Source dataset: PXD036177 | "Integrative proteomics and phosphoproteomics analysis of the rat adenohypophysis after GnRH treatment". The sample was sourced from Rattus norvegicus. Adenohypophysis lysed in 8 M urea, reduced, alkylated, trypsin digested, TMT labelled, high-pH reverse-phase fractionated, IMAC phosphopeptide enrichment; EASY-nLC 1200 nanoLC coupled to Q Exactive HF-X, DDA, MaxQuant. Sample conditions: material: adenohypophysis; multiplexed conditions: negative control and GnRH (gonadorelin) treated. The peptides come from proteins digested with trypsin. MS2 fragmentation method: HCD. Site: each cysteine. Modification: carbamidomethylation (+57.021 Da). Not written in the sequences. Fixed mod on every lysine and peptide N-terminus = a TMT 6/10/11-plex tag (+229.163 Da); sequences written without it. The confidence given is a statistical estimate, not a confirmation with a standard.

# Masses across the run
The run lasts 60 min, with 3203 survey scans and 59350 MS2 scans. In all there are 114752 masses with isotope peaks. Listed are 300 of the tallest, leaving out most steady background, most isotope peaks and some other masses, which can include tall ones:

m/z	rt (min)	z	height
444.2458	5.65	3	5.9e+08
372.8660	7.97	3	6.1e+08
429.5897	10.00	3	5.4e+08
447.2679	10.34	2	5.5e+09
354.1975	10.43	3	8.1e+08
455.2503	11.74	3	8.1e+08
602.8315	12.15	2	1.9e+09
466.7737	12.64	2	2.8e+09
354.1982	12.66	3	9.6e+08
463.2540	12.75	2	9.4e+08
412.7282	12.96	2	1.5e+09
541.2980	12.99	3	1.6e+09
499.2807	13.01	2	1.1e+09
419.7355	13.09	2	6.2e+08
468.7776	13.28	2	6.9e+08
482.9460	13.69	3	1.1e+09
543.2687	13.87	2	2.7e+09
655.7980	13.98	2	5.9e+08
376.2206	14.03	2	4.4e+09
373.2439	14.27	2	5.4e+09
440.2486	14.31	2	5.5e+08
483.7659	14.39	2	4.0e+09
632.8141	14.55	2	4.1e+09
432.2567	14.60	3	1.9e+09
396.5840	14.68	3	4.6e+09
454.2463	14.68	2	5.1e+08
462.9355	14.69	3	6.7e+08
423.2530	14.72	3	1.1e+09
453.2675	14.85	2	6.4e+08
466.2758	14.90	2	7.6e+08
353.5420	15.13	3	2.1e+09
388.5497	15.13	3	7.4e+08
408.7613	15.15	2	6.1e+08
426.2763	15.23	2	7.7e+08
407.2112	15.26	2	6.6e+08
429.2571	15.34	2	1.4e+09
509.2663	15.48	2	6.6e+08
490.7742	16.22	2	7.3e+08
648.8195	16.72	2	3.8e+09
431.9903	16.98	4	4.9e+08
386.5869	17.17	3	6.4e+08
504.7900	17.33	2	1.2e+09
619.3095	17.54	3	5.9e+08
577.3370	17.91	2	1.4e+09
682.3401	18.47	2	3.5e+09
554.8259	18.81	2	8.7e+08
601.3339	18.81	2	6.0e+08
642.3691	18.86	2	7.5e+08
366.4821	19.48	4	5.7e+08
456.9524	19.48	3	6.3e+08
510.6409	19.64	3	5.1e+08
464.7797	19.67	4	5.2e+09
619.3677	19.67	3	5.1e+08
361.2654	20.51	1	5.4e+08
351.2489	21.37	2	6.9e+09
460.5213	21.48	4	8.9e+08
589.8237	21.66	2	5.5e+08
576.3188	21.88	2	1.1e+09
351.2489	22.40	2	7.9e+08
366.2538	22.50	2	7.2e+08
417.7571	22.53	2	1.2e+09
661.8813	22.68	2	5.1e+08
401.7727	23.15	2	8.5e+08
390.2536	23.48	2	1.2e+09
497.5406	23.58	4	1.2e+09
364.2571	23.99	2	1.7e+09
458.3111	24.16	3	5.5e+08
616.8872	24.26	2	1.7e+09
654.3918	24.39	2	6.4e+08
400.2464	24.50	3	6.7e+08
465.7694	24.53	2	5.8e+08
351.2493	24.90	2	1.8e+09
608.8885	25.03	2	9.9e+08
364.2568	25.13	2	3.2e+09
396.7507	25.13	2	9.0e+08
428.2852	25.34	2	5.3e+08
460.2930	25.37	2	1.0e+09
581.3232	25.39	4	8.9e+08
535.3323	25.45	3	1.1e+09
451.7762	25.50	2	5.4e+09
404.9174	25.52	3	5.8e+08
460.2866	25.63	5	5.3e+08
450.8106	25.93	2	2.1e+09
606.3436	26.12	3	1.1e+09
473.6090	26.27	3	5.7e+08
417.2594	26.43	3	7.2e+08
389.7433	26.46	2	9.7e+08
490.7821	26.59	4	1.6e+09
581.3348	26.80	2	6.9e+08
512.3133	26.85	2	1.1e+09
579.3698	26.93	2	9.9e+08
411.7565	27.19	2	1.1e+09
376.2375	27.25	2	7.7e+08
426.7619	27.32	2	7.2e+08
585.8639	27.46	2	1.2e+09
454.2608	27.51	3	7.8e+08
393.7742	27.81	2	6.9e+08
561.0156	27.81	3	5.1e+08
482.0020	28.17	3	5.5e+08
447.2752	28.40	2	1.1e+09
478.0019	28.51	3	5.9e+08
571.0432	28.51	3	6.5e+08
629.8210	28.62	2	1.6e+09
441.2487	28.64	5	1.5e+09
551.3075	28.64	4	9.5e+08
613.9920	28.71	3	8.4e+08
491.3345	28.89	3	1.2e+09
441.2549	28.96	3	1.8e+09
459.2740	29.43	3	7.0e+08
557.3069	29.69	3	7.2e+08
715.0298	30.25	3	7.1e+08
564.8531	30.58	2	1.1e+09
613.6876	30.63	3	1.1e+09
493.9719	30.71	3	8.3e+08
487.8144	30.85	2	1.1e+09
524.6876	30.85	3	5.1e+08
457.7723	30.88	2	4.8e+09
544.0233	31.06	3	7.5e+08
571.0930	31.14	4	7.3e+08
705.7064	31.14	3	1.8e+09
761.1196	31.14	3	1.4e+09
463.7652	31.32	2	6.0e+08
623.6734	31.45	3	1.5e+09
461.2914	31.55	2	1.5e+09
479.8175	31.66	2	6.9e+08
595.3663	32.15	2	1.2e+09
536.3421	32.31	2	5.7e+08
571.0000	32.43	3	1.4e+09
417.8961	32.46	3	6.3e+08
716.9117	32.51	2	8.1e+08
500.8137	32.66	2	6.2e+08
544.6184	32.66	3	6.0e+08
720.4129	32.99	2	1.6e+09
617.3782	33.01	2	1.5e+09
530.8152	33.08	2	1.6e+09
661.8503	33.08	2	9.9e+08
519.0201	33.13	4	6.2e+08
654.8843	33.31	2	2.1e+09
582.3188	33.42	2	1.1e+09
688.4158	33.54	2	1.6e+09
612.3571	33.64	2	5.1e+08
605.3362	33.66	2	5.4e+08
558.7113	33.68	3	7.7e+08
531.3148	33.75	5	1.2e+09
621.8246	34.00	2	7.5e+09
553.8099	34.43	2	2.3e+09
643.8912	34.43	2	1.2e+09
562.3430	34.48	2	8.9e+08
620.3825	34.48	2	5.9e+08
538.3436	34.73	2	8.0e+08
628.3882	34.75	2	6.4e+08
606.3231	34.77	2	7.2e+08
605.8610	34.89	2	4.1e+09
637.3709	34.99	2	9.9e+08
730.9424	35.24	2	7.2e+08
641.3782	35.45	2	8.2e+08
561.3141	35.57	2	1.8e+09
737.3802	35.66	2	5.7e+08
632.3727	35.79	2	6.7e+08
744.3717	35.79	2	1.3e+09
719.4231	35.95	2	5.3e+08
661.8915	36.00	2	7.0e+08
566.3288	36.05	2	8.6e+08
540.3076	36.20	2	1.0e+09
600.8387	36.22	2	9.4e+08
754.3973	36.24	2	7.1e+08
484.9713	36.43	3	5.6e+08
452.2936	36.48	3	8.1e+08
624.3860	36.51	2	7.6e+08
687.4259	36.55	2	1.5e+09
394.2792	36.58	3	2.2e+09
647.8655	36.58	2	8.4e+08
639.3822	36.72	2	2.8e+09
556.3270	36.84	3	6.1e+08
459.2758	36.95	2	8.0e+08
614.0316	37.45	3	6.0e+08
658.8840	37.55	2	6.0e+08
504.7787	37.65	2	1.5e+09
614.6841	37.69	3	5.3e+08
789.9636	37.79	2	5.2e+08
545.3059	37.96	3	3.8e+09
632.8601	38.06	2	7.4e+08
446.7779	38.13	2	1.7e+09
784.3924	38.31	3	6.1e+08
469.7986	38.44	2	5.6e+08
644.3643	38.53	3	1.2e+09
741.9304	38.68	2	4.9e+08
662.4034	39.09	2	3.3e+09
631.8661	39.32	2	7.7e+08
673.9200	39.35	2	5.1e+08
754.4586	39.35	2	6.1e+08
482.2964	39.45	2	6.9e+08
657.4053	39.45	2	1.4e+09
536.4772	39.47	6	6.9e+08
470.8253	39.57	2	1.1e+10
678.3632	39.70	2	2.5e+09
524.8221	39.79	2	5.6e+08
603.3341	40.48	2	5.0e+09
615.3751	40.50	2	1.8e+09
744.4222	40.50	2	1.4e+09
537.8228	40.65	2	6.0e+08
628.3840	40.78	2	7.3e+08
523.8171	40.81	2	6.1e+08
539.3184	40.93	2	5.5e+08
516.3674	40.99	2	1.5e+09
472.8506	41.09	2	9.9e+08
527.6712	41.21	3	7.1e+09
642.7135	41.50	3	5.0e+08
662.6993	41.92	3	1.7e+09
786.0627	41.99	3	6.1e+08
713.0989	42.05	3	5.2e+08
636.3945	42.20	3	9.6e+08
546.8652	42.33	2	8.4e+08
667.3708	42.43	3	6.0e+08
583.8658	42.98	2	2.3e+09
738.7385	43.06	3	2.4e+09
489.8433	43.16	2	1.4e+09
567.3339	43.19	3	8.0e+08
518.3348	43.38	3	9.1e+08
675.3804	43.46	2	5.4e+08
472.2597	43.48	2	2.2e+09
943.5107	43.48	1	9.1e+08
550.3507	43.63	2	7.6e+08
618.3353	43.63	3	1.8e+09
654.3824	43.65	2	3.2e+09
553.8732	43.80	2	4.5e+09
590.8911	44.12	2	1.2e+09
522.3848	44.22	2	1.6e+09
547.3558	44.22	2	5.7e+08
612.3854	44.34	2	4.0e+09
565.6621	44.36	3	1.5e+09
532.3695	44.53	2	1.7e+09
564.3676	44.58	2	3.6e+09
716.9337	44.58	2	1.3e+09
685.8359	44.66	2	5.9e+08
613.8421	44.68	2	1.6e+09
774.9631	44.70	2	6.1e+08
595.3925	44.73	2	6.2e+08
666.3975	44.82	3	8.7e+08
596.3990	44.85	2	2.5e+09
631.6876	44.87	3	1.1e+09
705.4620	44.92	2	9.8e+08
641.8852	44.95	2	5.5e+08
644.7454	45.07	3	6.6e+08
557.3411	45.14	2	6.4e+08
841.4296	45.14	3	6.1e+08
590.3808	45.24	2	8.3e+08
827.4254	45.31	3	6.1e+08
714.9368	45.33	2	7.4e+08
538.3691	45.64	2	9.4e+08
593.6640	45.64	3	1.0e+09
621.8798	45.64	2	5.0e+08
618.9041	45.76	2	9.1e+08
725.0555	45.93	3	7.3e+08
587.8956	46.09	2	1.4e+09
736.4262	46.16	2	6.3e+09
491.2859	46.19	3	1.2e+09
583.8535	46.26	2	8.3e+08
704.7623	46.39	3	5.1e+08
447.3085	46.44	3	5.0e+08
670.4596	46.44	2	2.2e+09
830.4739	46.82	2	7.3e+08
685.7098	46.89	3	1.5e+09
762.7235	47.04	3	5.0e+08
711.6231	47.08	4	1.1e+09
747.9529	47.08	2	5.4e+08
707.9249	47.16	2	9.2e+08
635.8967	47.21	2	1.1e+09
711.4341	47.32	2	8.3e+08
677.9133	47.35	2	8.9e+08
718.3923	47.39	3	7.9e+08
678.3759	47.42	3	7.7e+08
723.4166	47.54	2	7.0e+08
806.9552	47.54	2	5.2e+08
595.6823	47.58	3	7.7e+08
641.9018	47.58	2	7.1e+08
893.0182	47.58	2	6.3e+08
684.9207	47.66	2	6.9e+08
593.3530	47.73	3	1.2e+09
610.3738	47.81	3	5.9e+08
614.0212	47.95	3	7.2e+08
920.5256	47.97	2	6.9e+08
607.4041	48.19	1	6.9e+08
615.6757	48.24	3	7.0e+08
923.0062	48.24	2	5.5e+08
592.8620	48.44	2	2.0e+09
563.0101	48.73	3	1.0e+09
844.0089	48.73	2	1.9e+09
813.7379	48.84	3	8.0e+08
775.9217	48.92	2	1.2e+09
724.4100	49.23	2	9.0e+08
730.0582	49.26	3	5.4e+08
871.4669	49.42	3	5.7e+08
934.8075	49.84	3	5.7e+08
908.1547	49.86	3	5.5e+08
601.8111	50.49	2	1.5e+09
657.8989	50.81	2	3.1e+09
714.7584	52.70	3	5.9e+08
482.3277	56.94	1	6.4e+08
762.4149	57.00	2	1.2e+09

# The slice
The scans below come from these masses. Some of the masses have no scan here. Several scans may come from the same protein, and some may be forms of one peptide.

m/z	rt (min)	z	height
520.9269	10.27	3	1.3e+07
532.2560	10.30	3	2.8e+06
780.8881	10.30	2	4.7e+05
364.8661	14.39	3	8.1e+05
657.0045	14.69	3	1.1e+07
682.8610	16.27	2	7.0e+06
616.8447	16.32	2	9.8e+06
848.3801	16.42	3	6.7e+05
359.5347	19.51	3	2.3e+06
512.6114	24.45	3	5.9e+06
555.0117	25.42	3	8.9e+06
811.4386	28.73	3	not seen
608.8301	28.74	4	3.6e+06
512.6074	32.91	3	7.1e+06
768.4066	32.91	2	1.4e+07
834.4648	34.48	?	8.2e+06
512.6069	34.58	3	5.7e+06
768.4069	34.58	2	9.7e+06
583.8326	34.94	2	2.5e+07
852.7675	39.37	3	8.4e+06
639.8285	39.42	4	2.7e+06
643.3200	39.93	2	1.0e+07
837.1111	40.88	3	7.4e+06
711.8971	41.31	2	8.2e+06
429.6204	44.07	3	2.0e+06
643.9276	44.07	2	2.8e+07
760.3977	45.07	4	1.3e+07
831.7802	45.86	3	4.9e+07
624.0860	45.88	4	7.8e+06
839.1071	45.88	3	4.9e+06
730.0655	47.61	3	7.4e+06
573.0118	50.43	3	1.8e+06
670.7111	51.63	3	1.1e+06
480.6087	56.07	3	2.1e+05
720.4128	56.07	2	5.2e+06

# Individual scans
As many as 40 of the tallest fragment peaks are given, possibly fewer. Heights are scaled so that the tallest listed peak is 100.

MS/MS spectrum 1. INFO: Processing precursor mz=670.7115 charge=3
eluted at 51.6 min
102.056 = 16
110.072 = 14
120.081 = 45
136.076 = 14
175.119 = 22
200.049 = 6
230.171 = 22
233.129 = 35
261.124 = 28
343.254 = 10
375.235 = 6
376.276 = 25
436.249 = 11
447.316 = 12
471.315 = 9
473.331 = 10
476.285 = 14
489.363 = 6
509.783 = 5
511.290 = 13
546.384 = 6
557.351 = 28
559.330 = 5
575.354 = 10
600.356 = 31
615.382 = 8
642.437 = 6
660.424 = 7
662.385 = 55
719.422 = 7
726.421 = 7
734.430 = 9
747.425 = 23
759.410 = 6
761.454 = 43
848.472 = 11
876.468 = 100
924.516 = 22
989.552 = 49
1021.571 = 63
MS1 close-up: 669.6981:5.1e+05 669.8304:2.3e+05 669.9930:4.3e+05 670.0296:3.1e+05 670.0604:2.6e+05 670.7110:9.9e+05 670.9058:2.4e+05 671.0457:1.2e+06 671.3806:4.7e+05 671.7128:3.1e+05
Shortlist:
1. LQEFELPYVSVTSLR | very strong, 99%
Protein: Sorting nexin-17 (Snx17, Q6AYS6)
Peak labels: {"102.06": "E immonium", "120.08": "F immonium", "136.08": "Y immonium", "175.12": "y1", "230.17": "intact tag", "233.13": "internal PY-28", "261.12": "internal PY", "343.25": "b1", "375.24": "y3", "471.32": "b2", "476.29": "y4", "511.29": "y9^2", "575.35": "y5", "600.36": "b3", "662.39": "y6", "747.43": "b4", "761.45": "y7", "848.47": "a5", "876.47": "b5", "924.52": "y8", "989.55": "b6", "1021.57": "y9"}

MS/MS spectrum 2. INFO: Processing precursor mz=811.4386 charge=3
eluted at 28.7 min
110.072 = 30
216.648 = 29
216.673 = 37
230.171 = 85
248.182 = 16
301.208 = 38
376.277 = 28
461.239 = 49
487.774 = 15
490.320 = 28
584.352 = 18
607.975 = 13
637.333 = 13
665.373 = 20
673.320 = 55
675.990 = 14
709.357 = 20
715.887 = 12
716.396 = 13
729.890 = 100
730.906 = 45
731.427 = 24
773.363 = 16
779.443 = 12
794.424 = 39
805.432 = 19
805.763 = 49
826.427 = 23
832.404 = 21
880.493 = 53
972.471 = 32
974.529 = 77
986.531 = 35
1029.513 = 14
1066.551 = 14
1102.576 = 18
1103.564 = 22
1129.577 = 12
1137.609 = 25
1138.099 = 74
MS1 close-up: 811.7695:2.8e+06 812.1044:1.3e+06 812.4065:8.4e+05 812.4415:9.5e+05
Shortlist:
1. ACPDAVEKEPCNLNK | very strong, 99%
Protein: Thrombospondin type-1 domain-containing protein 7A (Thsd7a, F1MA97)
Peak labels: {"230.17": "intact tag", "301.21": "b1", "376.28": "y1", "461.24": "b2", "487.77": "y6^2", "490.32": "y2", "665.37": "b8^2", "673.32": "b4", "729.89": "b9^2", "805.43": "prec-18^3", "805.76": "prec-17^3", "880.49": "y11^2", "972.47": "b7", "974.53": "y6", "986.53": "y13^2", "1066.55": "y14^2", "1103.56": "y7"}

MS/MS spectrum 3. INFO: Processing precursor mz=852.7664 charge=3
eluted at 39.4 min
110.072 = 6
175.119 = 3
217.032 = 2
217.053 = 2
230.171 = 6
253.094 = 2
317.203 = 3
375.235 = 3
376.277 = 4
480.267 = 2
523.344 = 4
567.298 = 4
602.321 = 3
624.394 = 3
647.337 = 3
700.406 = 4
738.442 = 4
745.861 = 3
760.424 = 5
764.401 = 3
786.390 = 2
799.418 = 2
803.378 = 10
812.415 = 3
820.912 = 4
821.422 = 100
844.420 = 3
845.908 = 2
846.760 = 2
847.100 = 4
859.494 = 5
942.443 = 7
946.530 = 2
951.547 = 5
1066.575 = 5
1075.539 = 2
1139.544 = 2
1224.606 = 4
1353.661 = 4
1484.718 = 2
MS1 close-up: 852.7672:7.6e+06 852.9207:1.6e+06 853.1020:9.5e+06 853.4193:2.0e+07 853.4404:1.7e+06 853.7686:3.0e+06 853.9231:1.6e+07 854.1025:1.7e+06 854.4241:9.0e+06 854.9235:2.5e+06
Shortlist:
1. ASQMIVSYDEHDVNNTFK | very strong, 99%
Protein: RAP1 GTPase activating protein 2 (Rap1gap2, A0A8I6AMZ1)
Peak labels: {"110.07": "H immonium", "230.17": "intact tag", "376.28": "y1", "523.34": "y2", "602.32": "y8^2", "624.39": "y3", "647.34": "b4", "738.44": "y4", "745.86": "b11^2", "760.42": "b5", "803.38": "b12^2", "846.76": "prec-18^3", "847.10": "prec-17^3", "859.49": "b6", "946.53": "b7", "951.55": "y6", "1066.58": "y7", "1224.61": "b9", "1353.66": "b10"}
Probably co-isolated: SYSPYDM(ox)LESIR, charge 2, m/z 853.42; its peaks: y1 175.12, y3 375.24, b2 480.27, b3 567.30, y6 764.40, b6 942.44, y9 1139.54

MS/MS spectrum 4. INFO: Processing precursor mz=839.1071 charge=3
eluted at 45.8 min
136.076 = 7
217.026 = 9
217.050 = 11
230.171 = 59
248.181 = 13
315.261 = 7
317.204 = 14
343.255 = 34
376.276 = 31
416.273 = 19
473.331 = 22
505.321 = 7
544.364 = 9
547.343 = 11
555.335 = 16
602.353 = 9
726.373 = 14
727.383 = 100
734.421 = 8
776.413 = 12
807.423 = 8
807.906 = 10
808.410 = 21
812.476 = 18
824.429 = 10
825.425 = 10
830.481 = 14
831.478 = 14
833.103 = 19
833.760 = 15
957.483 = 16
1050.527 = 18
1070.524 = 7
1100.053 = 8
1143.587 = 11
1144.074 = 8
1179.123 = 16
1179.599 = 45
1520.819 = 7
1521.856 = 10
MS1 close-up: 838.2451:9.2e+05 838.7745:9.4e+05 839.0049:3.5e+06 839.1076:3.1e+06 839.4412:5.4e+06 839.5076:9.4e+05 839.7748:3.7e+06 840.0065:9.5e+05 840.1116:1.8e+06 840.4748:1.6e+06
Shortlist: unknown

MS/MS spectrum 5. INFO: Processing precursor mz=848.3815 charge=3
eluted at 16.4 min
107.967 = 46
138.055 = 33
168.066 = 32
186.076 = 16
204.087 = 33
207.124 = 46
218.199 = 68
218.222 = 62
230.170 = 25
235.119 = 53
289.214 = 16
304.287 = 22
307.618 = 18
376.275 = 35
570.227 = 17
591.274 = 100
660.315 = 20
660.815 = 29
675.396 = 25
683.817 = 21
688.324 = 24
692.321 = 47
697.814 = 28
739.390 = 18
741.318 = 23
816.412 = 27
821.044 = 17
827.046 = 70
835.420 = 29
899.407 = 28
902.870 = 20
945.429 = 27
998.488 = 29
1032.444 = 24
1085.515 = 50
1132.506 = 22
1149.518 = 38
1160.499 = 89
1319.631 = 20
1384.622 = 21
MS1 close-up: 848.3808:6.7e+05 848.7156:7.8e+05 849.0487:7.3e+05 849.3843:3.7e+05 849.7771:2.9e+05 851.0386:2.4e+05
Shortlist:
1. SCNPPCSQPHSYCSEM(ox)K | very strong, 99%
Protein: Thrombospondin type-1 domain-containing protein 7A (Thsd7a, F1MA97)
Peak labels: {"230.17": "intact tag", "376.28": "y1", "591.27": "b3", "660.32": "y9-64^2", "660.82": "y9-64^2 M+1", "688.32": "b4", "692.32": "y9^2", "697.81": "b10^2", "739.39": "y4", "741.32": "b11^2", "827.05": "prec-64^3", "835.42": "y5-64", "899.41": "y5", "902.87": "b13^2", "945.43": "b6", "1032.44": "b7", "1085.52": "y7-64", "1132.51": "y7-17", "1149.52": "y7", "1160.50": "b8", "1319.63": "y9-64"}

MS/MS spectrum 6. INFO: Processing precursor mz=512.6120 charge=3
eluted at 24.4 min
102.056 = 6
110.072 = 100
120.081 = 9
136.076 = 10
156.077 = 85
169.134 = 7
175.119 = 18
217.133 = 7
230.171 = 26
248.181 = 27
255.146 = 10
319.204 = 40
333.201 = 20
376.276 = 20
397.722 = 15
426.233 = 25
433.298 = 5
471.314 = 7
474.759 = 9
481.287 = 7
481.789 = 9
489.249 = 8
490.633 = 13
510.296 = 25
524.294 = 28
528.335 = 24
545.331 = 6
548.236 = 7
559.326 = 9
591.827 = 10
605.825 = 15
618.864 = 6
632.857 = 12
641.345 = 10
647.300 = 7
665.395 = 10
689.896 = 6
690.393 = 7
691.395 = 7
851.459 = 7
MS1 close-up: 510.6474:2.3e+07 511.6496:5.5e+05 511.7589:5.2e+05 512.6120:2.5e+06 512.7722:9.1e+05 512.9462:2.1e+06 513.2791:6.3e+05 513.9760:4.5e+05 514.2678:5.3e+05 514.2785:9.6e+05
Shortlist:
1. LQGHEGPVYAVH | very strong, 99%
Protein: Elongator complex protein 2 (Elp2, Q496Z0)
Peak labels: {"102.06": "E immonium", "110.07": "H immonium", "136.08": "Y immonium", "156.08": "y1", "230.17": "intact tag", "255.15": "y2", "333.20": "b4^2", "397.72": "b5^2", "426.23": "b6^2", "471.31": "b2", "474.76": "b7^2", "489.25": "y4", "524.29": "b8^2", "528.34": "b3", "605.83": "b9^2", "641.35": "b10^2", "665.40": "b4", "851.46": "b6"}

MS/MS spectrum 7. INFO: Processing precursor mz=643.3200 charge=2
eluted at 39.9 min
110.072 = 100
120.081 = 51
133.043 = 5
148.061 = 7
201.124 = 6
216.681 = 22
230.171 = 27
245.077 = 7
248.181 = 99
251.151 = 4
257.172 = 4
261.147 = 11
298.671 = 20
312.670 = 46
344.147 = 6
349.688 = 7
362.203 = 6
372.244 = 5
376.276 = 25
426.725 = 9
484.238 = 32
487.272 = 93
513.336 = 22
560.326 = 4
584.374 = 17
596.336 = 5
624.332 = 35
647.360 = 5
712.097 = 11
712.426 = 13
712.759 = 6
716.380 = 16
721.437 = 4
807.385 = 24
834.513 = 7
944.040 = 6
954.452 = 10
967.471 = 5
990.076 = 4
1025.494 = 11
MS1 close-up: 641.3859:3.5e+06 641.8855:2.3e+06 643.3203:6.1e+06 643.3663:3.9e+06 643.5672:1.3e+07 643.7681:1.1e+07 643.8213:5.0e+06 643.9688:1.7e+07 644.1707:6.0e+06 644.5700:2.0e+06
Shortlist:
1. VSSGSCFALE | very strong, 99%
Protein: Mitochondrial carrier homolog 1 (Mtch1, B0BN30)
Peak labels: {"120.08": "F immonium", "133.04": "C(cam) immonium", "148.06": "y1", "230.17": "intact tag", "261.15": "y2", "560.33": "b4", "647.36": "b5", "807.39": "b6", "954.45": "b7", "1025.49": "b8"}

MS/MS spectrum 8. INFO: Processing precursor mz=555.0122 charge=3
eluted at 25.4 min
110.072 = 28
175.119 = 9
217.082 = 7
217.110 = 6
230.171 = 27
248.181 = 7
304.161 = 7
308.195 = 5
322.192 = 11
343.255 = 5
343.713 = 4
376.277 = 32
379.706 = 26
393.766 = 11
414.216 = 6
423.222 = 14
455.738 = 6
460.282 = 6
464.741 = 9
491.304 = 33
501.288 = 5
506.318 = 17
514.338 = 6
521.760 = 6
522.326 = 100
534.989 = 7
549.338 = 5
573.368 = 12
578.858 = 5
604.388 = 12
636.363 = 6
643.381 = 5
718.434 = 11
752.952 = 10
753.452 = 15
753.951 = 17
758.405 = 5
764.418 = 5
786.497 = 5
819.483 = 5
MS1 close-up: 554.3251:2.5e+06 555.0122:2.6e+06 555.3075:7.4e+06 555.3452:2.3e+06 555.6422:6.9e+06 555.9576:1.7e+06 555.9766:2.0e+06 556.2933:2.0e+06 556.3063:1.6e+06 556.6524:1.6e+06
Shortlist:
1. KAQIQEMK | strong, 90%
Protein: Coiled-coil domain-containing protein 25 (Ccdc25, D4AAU6)
Peak labels: {"230.17": "intact tag", "376.28": "y1", "393.77": "b3^2", "514.34": "b5^2", "549.34": "prec-17^3", "578.86": "b6^2", "636.36": "y3", "764.42": "y4"}
Probably co-isolated: LYHDSTNIDK, charge 3, m/z 555.31; its peaks: y2 491.30, b2 506.32, y3 604.39, b3 643.38, y4 718.43, b4 758.41, y5 819.48

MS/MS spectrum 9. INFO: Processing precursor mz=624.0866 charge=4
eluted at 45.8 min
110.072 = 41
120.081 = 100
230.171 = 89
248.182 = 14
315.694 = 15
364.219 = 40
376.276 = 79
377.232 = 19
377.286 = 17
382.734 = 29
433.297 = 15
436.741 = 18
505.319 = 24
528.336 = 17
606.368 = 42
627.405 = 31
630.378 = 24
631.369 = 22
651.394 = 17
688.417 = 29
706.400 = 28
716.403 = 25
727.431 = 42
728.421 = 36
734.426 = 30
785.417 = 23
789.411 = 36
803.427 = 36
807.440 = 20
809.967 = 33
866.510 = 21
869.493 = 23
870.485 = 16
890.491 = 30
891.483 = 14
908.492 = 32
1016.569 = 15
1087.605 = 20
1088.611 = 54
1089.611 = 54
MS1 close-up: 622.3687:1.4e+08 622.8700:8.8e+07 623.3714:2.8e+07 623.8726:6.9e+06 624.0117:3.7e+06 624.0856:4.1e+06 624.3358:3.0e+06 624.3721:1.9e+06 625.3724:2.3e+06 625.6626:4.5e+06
Shortlist:
1. SVWGGSVGSAGLAGMGGVQTEK | strong, 90%
Protein: Keratin, type I cytoskeletal 18 (Krt18, Q5BJY9) (or a close relative)
Peak labels: {"230.17": "intact tag", "376.28": "y1", "505.32": "y2", "606.37": "y3", "734.43": "y4", "785.42": "b6-18", "803.43": "b6"}

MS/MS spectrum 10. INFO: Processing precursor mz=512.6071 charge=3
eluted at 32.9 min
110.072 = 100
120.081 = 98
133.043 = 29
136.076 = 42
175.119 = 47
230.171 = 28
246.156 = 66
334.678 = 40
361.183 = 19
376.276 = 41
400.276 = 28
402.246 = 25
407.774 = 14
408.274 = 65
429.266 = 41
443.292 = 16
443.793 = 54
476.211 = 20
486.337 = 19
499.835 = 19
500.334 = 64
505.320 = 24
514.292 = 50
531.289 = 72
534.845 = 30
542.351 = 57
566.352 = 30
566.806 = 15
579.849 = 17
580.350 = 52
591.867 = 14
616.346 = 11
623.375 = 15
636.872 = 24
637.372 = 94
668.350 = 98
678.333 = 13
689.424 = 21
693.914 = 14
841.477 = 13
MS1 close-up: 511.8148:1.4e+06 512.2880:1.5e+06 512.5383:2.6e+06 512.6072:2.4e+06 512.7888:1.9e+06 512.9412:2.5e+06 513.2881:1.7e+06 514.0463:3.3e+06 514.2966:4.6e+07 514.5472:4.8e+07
Shortlist:
1. AQIFANSVDN(deam)AR | very strong, 99%
Protein: Keratin, type I cytoskeletal 18 (Krt18, Q5BJY9) (or a close relative)
Peak labels: {"120.08": "F immonium", "175.12": "y1", "230.17": "intact tag", "246.16": "y2", "361.18": "y3", "429.27": "b2", "476.21": "y4", "542.35": "b3", "689.42": "b4"}

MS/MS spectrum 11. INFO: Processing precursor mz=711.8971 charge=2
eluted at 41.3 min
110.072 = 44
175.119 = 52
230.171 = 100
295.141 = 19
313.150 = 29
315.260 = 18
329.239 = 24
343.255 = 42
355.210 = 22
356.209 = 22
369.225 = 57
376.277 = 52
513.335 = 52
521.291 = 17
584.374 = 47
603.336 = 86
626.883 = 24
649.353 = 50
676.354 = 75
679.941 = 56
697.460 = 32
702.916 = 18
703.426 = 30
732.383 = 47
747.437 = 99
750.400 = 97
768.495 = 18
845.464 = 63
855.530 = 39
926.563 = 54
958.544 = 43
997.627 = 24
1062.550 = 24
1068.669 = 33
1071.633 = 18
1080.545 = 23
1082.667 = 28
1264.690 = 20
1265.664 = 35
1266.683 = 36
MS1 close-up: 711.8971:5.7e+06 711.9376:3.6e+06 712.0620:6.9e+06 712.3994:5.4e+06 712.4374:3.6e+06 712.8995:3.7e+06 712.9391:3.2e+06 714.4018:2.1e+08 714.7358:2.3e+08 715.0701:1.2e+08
Shortlist:
1. LMSN(deam)ALSTVTR | weak, 50%
Protein: Mitochondrial carrier homolog 1 (Mtch1, B0BN30), if the peptide is right
Peak labels: {"175.12": "y1", "230.17": "intact tag", "315.26": "a1", "343.26": "b1", "676.35": "b4", "747.44": "y7", "1080.55": "y10"}

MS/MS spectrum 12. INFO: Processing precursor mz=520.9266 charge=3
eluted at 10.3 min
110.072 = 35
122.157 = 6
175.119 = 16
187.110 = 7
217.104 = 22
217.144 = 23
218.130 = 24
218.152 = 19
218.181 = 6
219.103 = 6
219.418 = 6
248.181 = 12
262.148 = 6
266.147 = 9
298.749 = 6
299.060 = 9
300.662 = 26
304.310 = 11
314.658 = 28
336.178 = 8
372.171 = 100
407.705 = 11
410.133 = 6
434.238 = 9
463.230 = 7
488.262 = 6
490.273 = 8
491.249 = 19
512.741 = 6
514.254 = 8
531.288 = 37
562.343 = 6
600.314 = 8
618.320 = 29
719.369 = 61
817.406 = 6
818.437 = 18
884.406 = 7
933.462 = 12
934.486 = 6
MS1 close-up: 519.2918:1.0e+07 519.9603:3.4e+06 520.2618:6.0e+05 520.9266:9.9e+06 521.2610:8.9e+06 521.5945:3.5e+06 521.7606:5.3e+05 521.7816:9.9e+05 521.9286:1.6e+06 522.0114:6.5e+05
Shortlist:
1. TCHDVTSPTGTR | very strong, 99%
Protein: Thrombospondin type-1 domain-containing protein 7A (Thsd7a, F1MA97)
Peak labels: {"110.07": "H immonium", "175.12": "y1", "266.15": "y5^2", "300.66": "y6-18^2", "314.66": "b3^2", "372.17": "b4^2", "434.24": "y4", "491.25": "b2", "531.29": "y5", "600.31": "a3", "618.32": "y6", "719.37": "y7", "818.44": "y8", "933.46": "y9"}

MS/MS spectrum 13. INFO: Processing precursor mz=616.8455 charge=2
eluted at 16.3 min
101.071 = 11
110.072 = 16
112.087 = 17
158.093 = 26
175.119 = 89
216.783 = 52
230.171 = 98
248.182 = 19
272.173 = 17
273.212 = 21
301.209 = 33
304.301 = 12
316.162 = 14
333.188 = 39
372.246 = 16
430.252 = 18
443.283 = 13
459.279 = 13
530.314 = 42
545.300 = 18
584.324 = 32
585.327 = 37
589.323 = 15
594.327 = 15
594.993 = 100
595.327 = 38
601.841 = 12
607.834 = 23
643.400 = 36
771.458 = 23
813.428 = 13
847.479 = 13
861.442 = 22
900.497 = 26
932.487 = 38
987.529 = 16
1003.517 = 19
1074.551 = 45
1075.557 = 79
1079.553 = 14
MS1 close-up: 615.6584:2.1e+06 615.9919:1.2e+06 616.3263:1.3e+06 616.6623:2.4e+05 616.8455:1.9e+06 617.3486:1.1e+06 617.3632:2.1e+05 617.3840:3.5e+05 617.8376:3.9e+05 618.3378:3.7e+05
Shortlist:
1. AASAIQESAR | very strong, 99%
Protein: Uncharacterized protein C6orf47 homolog (G4, Q6MG51)
Peak labels: {"101.07": "Q immonium", "112.09": "R-17 immonium", "158.09": "y1-17", "175.12": "y1", "230.17": "intact tag", "273.21": "a1", "301.21": "b1", "316.16": "y3-17", "333.19": "y3", "372.25": "b2", "459.28": "b3", "530.31": "b4", "607.83": "prec-18^2", "643.40": "b5", "771.46": "b6", "861.44": "y8", "900.50": "b7", "932.49": "y9", "987.53": "b8"}

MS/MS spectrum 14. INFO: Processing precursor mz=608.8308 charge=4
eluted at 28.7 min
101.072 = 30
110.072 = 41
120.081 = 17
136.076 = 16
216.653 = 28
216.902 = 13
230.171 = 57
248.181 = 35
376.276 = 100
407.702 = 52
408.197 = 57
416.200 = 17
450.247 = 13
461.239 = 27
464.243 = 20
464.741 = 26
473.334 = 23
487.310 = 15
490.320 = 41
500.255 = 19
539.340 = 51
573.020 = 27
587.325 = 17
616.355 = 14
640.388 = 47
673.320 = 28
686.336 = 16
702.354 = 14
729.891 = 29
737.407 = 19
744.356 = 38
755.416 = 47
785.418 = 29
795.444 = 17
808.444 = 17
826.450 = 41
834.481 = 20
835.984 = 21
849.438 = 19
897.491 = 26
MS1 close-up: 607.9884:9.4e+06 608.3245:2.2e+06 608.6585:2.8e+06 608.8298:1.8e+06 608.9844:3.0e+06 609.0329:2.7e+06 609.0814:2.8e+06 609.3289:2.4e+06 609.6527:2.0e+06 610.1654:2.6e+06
Same neutral mass as scan 2, in a different charge state and at about the same time. Recurring here: that scan's b2, b4, b9^2, y1 and y2.
Shortlist:
1. ACPDAVEKEPCNLNK | very strong, 99%
Protein: Thrombospondin type-1 domain-containing protein 7A (Thsd7a, F1MA97)
Peak labels: {"230.17": "intact tag", "376.28": "y1", "461.24": "b2", "490.32": "y2", "587.33": "y11^3", "616.36": "internal EKE", "673.32": "b4", "729.89": "b9^2", "744.36": "b5", "795.44": "y9^2"}

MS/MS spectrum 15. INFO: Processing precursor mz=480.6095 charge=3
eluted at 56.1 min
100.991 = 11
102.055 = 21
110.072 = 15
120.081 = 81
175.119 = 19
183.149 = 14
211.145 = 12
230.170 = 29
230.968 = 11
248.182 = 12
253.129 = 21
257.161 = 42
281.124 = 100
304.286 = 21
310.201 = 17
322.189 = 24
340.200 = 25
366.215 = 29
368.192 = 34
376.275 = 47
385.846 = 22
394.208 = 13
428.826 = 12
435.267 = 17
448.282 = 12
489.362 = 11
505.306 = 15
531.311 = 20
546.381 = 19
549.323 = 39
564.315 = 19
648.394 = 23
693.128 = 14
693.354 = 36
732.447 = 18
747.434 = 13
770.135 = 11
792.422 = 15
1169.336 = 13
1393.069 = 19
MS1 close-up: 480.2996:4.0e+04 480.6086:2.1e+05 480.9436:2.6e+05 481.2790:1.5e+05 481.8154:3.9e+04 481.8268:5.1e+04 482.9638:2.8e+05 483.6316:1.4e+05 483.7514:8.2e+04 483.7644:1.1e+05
Shortlist:
1. FATVVEELFR | very strong, 99%
Protein: Apoptosis regulator Bcl-2 (Bcl2, P49950)
Peak labels: {"102.06": "E immonium", "120.08": "F immonium", "175.12": "y1", "230.17": "intact tag", "322.19": "y2", "435.27": "y3", "448.28": "b2", "531.31": "b3-18", "549.32": "b3", "564.32": "y4", "648.39": "b4", "693.35": "y5", "792.42": "y6"}

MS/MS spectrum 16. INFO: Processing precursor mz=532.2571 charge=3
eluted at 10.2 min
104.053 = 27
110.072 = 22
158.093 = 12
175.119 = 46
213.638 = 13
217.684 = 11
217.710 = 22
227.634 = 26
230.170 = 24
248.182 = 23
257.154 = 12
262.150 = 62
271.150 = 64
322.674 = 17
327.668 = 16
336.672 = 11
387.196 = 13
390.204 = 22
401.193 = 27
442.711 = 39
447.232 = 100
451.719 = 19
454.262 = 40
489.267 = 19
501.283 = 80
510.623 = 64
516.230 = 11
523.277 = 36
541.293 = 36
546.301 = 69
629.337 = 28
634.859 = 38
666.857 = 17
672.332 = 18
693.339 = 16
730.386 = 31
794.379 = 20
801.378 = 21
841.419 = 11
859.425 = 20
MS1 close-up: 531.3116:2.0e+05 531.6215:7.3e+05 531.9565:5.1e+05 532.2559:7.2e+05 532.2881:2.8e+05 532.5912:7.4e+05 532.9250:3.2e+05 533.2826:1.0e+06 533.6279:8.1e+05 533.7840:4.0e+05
Shortlist:
1. SHSMETM(ox)VGSQR | very strong, 99%
Protein: RAP1 GTPase activating protein 2 (Rap1gap2, A0A8I6AMZ1)
Peak labels: {"104.05": "M immonium", "110.07": "H immonium", "158.09": "y1-17", "175.12": "y1", "227.63": "b2^2", "230.17": "intact tag", "262.15": "b3-18^2", "271.15": "b3^2", "327.67": "b4-18^2", "336.67": "b4^2", "401.19": "b5^2", "442.71": "b6-18^2", "447.23": "y4", "451.72": "b6^2", "454.26": "b2", "516.23": "b7-18^2", "523.28": "b3-18", "541.29": "b3", "546.30": "y5", "629.34": "y6-64", "672.33": "b4", "693.34": "y6", "730.39": "y7-64", "794.38": "y7", "801.38": "b5", "859.43": "y8-64"}

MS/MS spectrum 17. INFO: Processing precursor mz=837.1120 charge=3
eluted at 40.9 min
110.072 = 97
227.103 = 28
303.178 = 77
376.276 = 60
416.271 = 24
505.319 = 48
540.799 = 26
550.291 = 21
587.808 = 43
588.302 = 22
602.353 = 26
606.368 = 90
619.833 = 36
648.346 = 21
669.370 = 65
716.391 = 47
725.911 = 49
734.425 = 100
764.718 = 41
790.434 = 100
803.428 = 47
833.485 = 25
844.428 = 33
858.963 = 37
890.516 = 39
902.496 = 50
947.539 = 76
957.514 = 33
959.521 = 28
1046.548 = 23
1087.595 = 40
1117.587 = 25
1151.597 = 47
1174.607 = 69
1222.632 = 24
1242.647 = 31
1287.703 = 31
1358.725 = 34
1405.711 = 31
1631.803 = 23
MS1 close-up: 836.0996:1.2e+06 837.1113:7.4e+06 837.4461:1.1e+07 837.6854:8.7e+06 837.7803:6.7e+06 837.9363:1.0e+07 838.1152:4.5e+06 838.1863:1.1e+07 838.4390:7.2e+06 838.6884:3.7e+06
Against scan 9, the neutral mass is about 16.00 Da heavier. The peaks in common include that scan's b6, y1, y2, y3 and y4.
Shortlist:
1. SVWGGSVGSAGLAGM(ox)GGVQTEK | very strong, 99%
Protein: Keratin, type I cytoskeletal 18 (Krt18, Q5BJY9) (or a close relative)
Peak labels: {"376.28": "y1", "416.27": "b2", "505.32": "y2", "602.35": "b3", "606.37": "y3", "716.39": "b5", "734.43": "y4", "803.43": "b6", "890.52": "y6", "902.50": "b7", "947.54": "y7", "959.52": "b8", "1046.55": "b9", "1087.60": "y9-64", "1117.59": "b10", "1151.60": "y9", "1174.61": "b11", "1222.63": "y10", "1287.70": "b12", "1358.73": "b13"}

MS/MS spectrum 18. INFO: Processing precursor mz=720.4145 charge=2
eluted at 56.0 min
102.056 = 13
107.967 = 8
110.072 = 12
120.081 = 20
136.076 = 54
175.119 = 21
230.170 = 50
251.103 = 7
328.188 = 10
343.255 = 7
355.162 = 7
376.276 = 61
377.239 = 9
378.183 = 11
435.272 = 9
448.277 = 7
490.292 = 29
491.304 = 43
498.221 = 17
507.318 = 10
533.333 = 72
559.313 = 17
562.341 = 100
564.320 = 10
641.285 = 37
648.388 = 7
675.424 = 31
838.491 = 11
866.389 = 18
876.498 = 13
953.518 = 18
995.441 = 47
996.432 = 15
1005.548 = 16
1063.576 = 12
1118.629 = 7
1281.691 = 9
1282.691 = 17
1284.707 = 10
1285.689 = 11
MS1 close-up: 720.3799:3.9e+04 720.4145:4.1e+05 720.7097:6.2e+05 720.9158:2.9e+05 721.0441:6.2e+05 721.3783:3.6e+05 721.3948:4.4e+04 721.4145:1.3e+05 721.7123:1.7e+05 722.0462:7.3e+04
The same neutral mass as scan 15, in a different charge state and at about the same time. The peaks in common include scan 15's b2, b4, y1, y3 and y4.
Shortlist:
1. FATVVEELFR | strong, 90%
Protein: Apoptosis regulator Bcl-2 (Bcl2, P49950)
Peak labels: {"102.06": "E immonium", "120.08": "F immonium", "175.12": "y1", "230.17": "intact tag", "377.24": "b1", "435.27": "y3", "448.28": "b2", "564.32": "y4", "648.39": "b4", "876.50": "b6", "1005.55": "b7", "1063.58": "y9", "1118.63": "b8"}

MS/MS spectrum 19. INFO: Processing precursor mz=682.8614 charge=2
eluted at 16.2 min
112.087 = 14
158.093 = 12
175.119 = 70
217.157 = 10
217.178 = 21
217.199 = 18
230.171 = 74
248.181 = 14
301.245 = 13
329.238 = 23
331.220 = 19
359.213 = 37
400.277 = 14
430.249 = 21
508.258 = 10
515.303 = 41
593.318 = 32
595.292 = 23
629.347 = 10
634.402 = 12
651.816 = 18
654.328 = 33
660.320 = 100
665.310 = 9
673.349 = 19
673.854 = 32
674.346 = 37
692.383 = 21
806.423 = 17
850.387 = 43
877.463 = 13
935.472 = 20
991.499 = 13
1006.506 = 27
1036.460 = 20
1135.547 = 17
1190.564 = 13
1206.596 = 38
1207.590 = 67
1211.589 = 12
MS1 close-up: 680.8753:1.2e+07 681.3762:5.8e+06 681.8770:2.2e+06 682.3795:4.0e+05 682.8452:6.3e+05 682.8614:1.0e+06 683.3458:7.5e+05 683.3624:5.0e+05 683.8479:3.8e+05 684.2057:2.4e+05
Shortlist:
1. EAYVNANQAR | very strong, 99%
Protein: Mini-chromosome maintenance complex-binding protein (Mcmbp, B1H268)
Peak labels: {"112.09": "R-17 immonium", "158.09": "y1-17", "175.12": "y1", "230.17": "intact tag", "331.22": "a1", "359.21": "b1", "430.25": "b2", "593.32": "b3", "673.85": "prec-18^2", "674.35": "prec-17^2", "692.38": "b4", "806.42": "b5", "877.46": "b6", "935.47": "y8", "991.50": "b7", "1006.51": "y9"}

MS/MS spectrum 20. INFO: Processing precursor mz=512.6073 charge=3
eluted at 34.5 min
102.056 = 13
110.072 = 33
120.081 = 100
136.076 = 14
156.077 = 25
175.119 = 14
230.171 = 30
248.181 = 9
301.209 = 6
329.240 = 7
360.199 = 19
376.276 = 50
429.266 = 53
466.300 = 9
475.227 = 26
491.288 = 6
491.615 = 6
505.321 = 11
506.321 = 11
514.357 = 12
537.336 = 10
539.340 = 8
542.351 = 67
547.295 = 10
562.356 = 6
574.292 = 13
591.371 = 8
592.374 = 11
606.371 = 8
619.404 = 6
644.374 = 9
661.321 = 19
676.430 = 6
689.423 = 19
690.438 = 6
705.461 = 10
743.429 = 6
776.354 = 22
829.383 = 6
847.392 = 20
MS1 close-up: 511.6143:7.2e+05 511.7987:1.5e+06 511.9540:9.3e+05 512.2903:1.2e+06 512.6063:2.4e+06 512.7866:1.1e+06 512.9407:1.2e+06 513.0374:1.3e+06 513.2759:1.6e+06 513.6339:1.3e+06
The same precursor as scan 10, but 2 min later. A modification may sit on another residue here, which would move the fragments between the two sites. Recurring here: that scan's b2, b3, b4 and y1.
Shortlist:
1. AQIFAN(deam)SVDNAR | very strong, 99%
Protein: Keratin, type I cytoskeletal 18 (Krt18, Q5BJY9) (or a close relative)
Peak labels: {"120.08": "F immonium", "175.12": "y1", "230.17": "intact tag", "301.21": "b1", "360.20": "y3", "429.27": "b2", "475.23": "y4", "514.36": "a3", "542.35": "b3", "574.29": "y5", "661.32": "y6", "689.42": "b4", "743.43": "b5-17", "776.35": "y7", "829.38": "y8-18", "847.39": "y8"}

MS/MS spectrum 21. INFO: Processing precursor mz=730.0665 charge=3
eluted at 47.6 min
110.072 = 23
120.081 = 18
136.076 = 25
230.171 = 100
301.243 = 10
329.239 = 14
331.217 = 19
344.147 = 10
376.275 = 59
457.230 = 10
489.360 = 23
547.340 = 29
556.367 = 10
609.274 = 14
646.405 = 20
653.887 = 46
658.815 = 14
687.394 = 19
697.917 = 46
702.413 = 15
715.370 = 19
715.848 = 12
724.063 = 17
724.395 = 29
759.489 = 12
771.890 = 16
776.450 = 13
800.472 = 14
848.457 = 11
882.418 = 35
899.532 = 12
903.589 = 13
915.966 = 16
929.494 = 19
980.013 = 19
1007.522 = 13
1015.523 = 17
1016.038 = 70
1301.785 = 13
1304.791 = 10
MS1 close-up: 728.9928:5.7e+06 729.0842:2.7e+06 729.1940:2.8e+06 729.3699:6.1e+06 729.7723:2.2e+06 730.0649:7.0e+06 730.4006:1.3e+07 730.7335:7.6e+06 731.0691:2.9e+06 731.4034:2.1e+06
Shortlist: none found

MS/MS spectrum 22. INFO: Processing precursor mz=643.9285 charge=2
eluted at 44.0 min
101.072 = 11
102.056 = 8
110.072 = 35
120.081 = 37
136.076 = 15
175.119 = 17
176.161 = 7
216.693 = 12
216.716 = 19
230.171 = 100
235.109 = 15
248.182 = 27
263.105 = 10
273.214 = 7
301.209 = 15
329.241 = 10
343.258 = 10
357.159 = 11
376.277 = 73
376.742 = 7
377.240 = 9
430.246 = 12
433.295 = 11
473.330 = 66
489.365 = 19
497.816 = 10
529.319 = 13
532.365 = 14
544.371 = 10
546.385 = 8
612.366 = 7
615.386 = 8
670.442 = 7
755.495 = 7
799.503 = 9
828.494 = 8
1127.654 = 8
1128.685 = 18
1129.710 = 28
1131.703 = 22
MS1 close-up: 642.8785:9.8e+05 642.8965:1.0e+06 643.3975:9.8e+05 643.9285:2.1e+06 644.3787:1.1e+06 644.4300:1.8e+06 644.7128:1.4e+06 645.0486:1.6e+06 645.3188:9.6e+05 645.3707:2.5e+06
Shortlist:
1. AEVLLGVK | strong, 95%
Protein: Thrombospondin type-1 domain-containing protein 7A (Thsd7a, F1MA97)
Peak labels: {"102.06": "E immonium", "230.17": "intact tag", "273.21": "a1", "301.21": "b1", "376.28": "y1", "430.25": "b2", "529.32": "b3", "532.37": "y3", "755.50": "b5"}

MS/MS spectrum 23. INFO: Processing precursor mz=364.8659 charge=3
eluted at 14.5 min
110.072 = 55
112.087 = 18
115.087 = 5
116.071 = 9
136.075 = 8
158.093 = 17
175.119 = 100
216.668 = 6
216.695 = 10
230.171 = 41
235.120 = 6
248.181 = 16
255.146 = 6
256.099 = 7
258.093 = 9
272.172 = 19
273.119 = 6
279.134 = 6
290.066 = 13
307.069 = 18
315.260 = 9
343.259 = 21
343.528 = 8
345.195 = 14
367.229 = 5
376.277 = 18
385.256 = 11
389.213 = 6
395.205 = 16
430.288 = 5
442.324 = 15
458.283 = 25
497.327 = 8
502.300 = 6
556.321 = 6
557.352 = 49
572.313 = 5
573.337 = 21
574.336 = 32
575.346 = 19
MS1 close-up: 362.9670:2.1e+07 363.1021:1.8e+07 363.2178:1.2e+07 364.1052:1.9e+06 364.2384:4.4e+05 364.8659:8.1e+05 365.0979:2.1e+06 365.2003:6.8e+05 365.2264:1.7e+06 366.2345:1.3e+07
Shortlist:
1. LM(ox)AHYGR | weak, 40%
Protein: Zinc finger protein 346 (Zfp346, A0A0G2K7Z1), if the peptide is right
Peak labels: {"110.07": "H immonium", "112.09": "R-17 immonium", "136.08": "Y immonium", "158.09": "y1-17", "175.12": "y1", "230.17": "intact tag", "315.26": "a1", "343.26": "b1", "395.21": "y3", "497.33": "b3-64"}

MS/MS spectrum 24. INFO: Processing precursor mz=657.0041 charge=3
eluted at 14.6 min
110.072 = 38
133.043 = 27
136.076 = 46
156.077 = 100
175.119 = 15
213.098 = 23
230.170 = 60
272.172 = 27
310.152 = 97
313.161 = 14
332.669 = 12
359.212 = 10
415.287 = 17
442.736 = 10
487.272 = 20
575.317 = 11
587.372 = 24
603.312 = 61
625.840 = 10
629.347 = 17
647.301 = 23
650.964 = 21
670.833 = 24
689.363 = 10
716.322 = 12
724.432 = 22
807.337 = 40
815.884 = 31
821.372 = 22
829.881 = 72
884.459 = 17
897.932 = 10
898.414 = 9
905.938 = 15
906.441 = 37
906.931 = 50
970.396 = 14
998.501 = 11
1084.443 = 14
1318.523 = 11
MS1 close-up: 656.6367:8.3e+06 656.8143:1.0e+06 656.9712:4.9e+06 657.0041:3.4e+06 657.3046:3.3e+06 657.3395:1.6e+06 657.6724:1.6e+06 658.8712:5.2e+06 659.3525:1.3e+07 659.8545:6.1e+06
Shortlist:
1. VQGDNKECGQGYR | weak, 60%
Protein: Thrombospondin type-1 domain-containing protein 7A (Thsd7a, F1MA97), if the peptide is right
Peak labels: {"133.04": "C(cam) immonium", "136.08": "Y immonium", "175.12": "y1", "230.17": "intact tag", "629.35": "b4", "670.83": "y9^2", "897.93": "b12^2"}

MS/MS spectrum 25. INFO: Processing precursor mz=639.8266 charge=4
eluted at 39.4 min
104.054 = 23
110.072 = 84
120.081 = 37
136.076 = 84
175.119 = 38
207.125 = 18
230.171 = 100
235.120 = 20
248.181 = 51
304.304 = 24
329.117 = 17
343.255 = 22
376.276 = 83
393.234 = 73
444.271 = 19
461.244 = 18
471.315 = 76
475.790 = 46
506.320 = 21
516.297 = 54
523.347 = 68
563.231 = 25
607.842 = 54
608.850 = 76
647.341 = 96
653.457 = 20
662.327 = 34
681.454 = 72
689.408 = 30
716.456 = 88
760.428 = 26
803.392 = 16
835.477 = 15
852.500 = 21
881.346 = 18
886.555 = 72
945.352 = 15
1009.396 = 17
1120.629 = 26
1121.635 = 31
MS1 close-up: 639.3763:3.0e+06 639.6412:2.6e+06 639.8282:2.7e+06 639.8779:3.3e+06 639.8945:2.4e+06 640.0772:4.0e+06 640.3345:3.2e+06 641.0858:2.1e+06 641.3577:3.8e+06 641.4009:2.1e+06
Same neutral mass as scan 3, in a different charge state and at about the same time. Recurring here: scan 3's b4, b5, y1 and y2.
Shortlist:
1. ASQMIVSYDEHDVNNTFK | strong, 90%
Protein: RAP1 GTPase activating protein 2 (Rap1gap2, A0A8I6AMZ1)
Peak labels: {"104.05": "M immonium", "110.07": "H immonium", "120.08": "F immonium", "136.08": "Y immonium", "230.17": "intact tag", "376.28": "y1", "506.32": "y2-17", "516.30": "b3", "523.35": "y2", "647.34": "b4", "760.43": "b5"}

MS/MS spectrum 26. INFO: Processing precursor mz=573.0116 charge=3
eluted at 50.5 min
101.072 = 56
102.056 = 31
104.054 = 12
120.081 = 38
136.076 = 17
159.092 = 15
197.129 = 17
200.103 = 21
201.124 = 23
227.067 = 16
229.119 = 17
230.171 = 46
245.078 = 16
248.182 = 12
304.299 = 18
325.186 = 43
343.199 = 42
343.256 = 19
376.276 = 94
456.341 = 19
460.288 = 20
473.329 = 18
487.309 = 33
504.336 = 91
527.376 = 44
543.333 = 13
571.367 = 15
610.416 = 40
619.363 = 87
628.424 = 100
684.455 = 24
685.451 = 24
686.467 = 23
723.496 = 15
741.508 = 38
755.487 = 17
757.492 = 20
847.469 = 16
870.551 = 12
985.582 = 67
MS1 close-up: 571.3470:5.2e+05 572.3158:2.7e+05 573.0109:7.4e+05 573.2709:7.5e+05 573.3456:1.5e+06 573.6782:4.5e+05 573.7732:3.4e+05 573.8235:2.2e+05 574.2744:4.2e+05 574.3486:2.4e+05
Shortlist:
1. ILATIEDLDQK | very strong, 99%
Protein: Structural maintenance of chromosomes protein (Smc2, D4A5Q2)
Peak labels: {"101.07": "Q immonium", "102.06": "E immonium", "201.12": "internal DL-28", "227.07": "internal ED-18", "229.12": "internal DL", "230.17": "intact tag", "245.08": "internal ED", "343.26": "b1", "376.28": "y1", "456.34": "b2", "487.31": "y2-17", "504.34": "y2", "527.38": "b3", "610.42": "b4-18", "619.36": "y3", "628.42": "b4", "723.50": "b5-18", "741.51": "b5", "847.47": "y5", "870.55": "b6", "985.58": "b7"}

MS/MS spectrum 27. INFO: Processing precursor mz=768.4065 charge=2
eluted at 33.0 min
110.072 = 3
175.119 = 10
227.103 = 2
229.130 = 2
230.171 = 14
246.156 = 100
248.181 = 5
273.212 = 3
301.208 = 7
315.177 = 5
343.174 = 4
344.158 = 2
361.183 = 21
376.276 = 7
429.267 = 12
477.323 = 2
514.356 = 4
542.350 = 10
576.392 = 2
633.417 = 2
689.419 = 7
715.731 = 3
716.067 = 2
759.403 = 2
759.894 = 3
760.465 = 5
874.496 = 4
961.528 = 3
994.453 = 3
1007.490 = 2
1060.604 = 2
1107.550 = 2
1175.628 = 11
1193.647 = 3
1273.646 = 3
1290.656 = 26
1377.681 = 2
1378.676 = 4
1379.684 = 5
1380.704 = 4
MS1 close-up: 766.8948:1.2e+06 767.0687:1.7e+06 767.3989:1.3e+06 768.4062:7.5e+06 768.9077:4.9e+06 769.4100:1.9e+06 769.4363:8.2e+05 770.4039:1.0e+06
The same neutral mass as scan 10, in a different charge state and at about the same time. The peaks in common include scan 10's b2, b3, b4, y1, y2 and y3.
Shortlist:
1. AQIFANSVDN(deam)AR | very strong, 99%
Protein: Keratin, type I cytoskeletal 18 (Krt18, Q5BJY9) (or a close relative)
Peak labels: {"175.12": "y1", "229.13": "y2-17", "230.17": "intact tag", "246.16": "y2", "273.21": "a1", "301.21": "b1", "343.17": "y3-18", "344.16": "y3-17", "361.18": "y3", "429.27": "b2", "514.36": "a3", "542.35": "b3", "689.42": "b4", "759.40": "prec-18^2", "759.89": "prec-17^2", "874.50": "b6", "961.53": "b7", "994.45": "y9", "1060.60": "b8", "1107.55": "y10", "1175.63": "b9", "1290.66": "b10"}

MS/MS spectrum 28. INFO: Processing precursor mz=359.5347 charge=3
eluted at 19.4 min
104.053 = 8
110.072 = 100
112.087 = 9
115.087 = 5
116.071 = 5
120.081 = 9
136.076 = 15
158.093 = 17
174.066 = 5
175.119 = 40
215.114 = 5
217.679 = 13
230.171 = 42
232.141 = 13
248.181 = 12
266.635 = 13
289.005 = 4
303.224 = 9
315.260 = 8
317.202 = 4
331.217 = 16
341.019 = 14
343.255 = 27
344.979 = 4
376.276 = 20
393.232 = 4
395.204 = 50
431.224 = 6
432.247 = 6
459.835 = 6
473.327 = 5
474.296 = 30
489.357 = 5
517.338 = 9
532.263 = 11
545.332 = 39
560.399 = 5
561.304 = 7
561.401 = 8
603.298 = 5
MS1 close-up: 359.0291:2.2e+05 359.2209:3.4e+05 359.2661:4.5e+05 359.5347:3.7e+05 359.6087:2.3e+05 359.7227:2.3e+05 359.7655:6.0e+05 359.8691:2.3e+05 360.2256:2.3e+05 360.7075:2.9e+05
Shortlist:
1. LMAHYGR | very strong, 99%
Protein: Zinc finger protein 346 (Zfp346, A0A0G2K7Z1)
Peak labels: {"104.05": "M immonium", "110.07": "H immonium", "112.09": "R-17 immonium", "136.08": "Y immonium", "158.09": "y1-17", "175.12": "y1", "215.11": "y2-17", "230.17": "intact tag", "232.14": "y2", "266.64": "y4^2", "315.26": "a1", "343.26": "b1", "395.20": "y3", "474.30": "b2", "517.34": "a3", "532.26": "y4", "545.33": "b3", "603.30": "y5"}

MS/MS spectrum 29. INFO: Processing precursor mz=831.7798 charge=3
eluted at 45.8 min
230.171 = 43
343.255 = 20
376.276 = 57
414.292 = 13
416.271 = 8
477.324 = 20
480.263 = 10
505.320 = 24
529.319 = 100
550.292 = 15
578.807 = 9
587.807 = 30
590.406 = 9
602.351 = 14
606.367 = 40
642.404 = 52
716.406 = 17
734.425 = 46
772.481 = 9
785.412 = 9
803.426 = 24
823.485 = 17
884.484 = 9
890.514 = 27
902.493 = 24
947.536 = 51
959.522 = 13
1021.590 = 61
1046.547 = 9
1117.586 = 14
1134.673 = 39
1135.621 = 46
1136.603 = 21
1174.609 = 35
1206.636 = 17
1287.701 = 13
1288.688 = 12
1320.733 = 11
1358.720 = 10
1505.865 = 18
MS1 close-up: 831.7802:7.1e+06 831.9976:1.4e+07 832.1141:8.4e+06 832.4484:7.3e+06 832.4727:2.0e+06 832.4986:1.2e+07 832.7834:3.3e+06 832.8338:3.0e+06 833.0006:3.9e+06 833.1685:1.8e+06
The same neutral mass as scan 9, in a different charge state and at about the same time. Shared peaks include scan 9's b6, y1, y2, y3 and y4.
Shortlist:
1. SVWGGSVGSAGLAGMGGVQTEK | very strong, 99%
Protein: Keratin, type I cytoskeletal 18 (Krt18, Q5BJY9) (or a close relative)
Peak labels: {"230.17": "intact tag", "376.28": "y1", "416.27": "b2", "505.32": "y2", "602.35": "b3", "606.37": "y3", "734.43": "y4", "785.41": "b6-18", "803.43": "b6", "884.48": "b7-18", "890.51": "y6", "902.49": "b7", "947.54": "y7", "959.52": "b8", "1046.55": "b9", "1117.59": "b10", "1174.61": "b11", "1206.64": "y10", "1287.70": "b12", "1358.72": "b13"}

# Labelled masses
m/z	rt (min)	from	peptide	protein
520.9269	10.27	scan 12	TCHDVTSPTGTR	Thsd7a
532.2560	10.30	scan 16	SHSMETM(ox)VGSQR	Rap1gap2
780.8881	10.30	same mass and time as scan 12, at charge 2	TCHDVTSPTGTR	Thsd7a
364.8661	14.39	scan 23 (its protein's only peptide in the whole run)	LM(ox)AHYGR (only a guess)	Zfp346, if the peptide is right (rests on one peptide)
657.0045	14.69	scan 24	VQGDNKECGQGYR (uncertain)	Thsd7a, if the peptide is right
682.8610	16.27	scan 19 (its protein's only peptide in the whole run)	EAYVNANQAR	Mcmbp (rests on one peptide)
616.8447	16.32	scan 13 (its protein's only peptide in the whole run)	AASAIQESAR	G4 (rests on one peptide)
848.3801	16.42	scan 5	SCNPPCSQPHSYCSEM(ox)K	Thsd7a
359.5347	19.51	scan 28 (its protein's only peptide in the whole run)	LMAHYGR	Zfp346 (rests on one peptide)
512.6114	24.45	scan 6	LQGHEGPVYAVH	Elp2
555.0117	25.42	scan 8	KAQIQEMK	Ccdc25
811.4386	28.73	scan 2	ACPDAVEKEPCNLNK	Thsd7a
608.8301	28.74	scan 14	ACPDAVEKEPCNLNK	Thsd7a
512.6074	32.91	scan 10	AQIFANSVDN(deam)AR	Krt18 (or a close relative)
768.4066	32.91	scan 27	AQIFANSVDN(deam)AR	Krt18 (or a close relative)
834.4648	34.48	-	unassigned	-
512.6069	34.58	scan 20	AQIFAN(deam)SVDNAR	Krt18 (or a close relative)
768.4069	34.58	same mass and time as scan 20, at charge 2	AQIFAN(deam)SVDNAR	Krt18 (or a close relative)
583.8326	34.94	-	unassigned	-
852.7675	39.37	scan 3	ASQMIVSYDEHDVNNTFK	Rap1gap2
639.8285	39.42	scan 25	ASQMIVSYDEHDVNNTFK	Rap1gap2
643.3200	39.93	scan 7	VSSGSCFALE	Mtch1
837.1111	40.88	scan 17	SVWGGSVGSAGLAGM(ox)GGVQTEK	Krt18 (or a close relative)
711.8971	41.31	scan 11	LMSN(deam)ALSTVTR (uncertain)	Mtch1, if the peptide is right
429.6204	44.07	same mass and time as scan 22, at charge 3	AEVLLGVK	Thsd7a
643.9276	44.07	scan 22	AEVLLGVK	Thsd7a
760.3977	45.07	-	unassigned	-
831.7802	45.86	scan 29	SVWGGSVGSAGLAGMGGVQTEK	Krt18 (or a close relative)
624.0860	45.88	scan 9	SVWGGSVGSAGLAGMGGVQTEK	Krt18 (or a close relative)
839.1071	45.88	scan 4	unassigned	-
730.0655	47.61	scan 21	unassigned	-
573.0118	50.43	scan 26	ILATIEDLDQK	Smc2
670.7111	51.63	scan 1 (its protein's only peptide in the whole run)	LQEFELPYVSVTSLR	Snx17 (rests on one peptide)
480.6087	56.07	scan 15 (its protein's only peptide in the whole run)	FATVVEELFR	Bcl2 (rests on one peptide)
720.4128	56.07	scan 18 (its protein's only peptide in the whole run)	FATVVEELFR	Bcl2 (rests on one peptide)

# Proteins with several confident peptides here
- Scans 2, 5, 12, 14 and 22: 4 peptides of Thrombospondin type-1 domain-containing protein 7A (Thsd7a, F1MA97). These scans cover residues 364-375, 968-975, 1192-1206 and 1505-1521 of its 1645 residues. Scan 24 may belong here too.
- Scans 3, 16 and 25: 2 peptides of RAP1 GTPase activating protein 2 (Rap1gap2, A0A8I6AMZ1). These scans cover residues 321-338 and 582-593 of its 808 residues.
- Scans 9, 10, 17, 20, 27 and 29: 2 peptides of Keratin, type I cytoskeletal 18 (Krt18, Q5BJY9). These scans cover residues 52-73 and 131-142 of its 423 residues.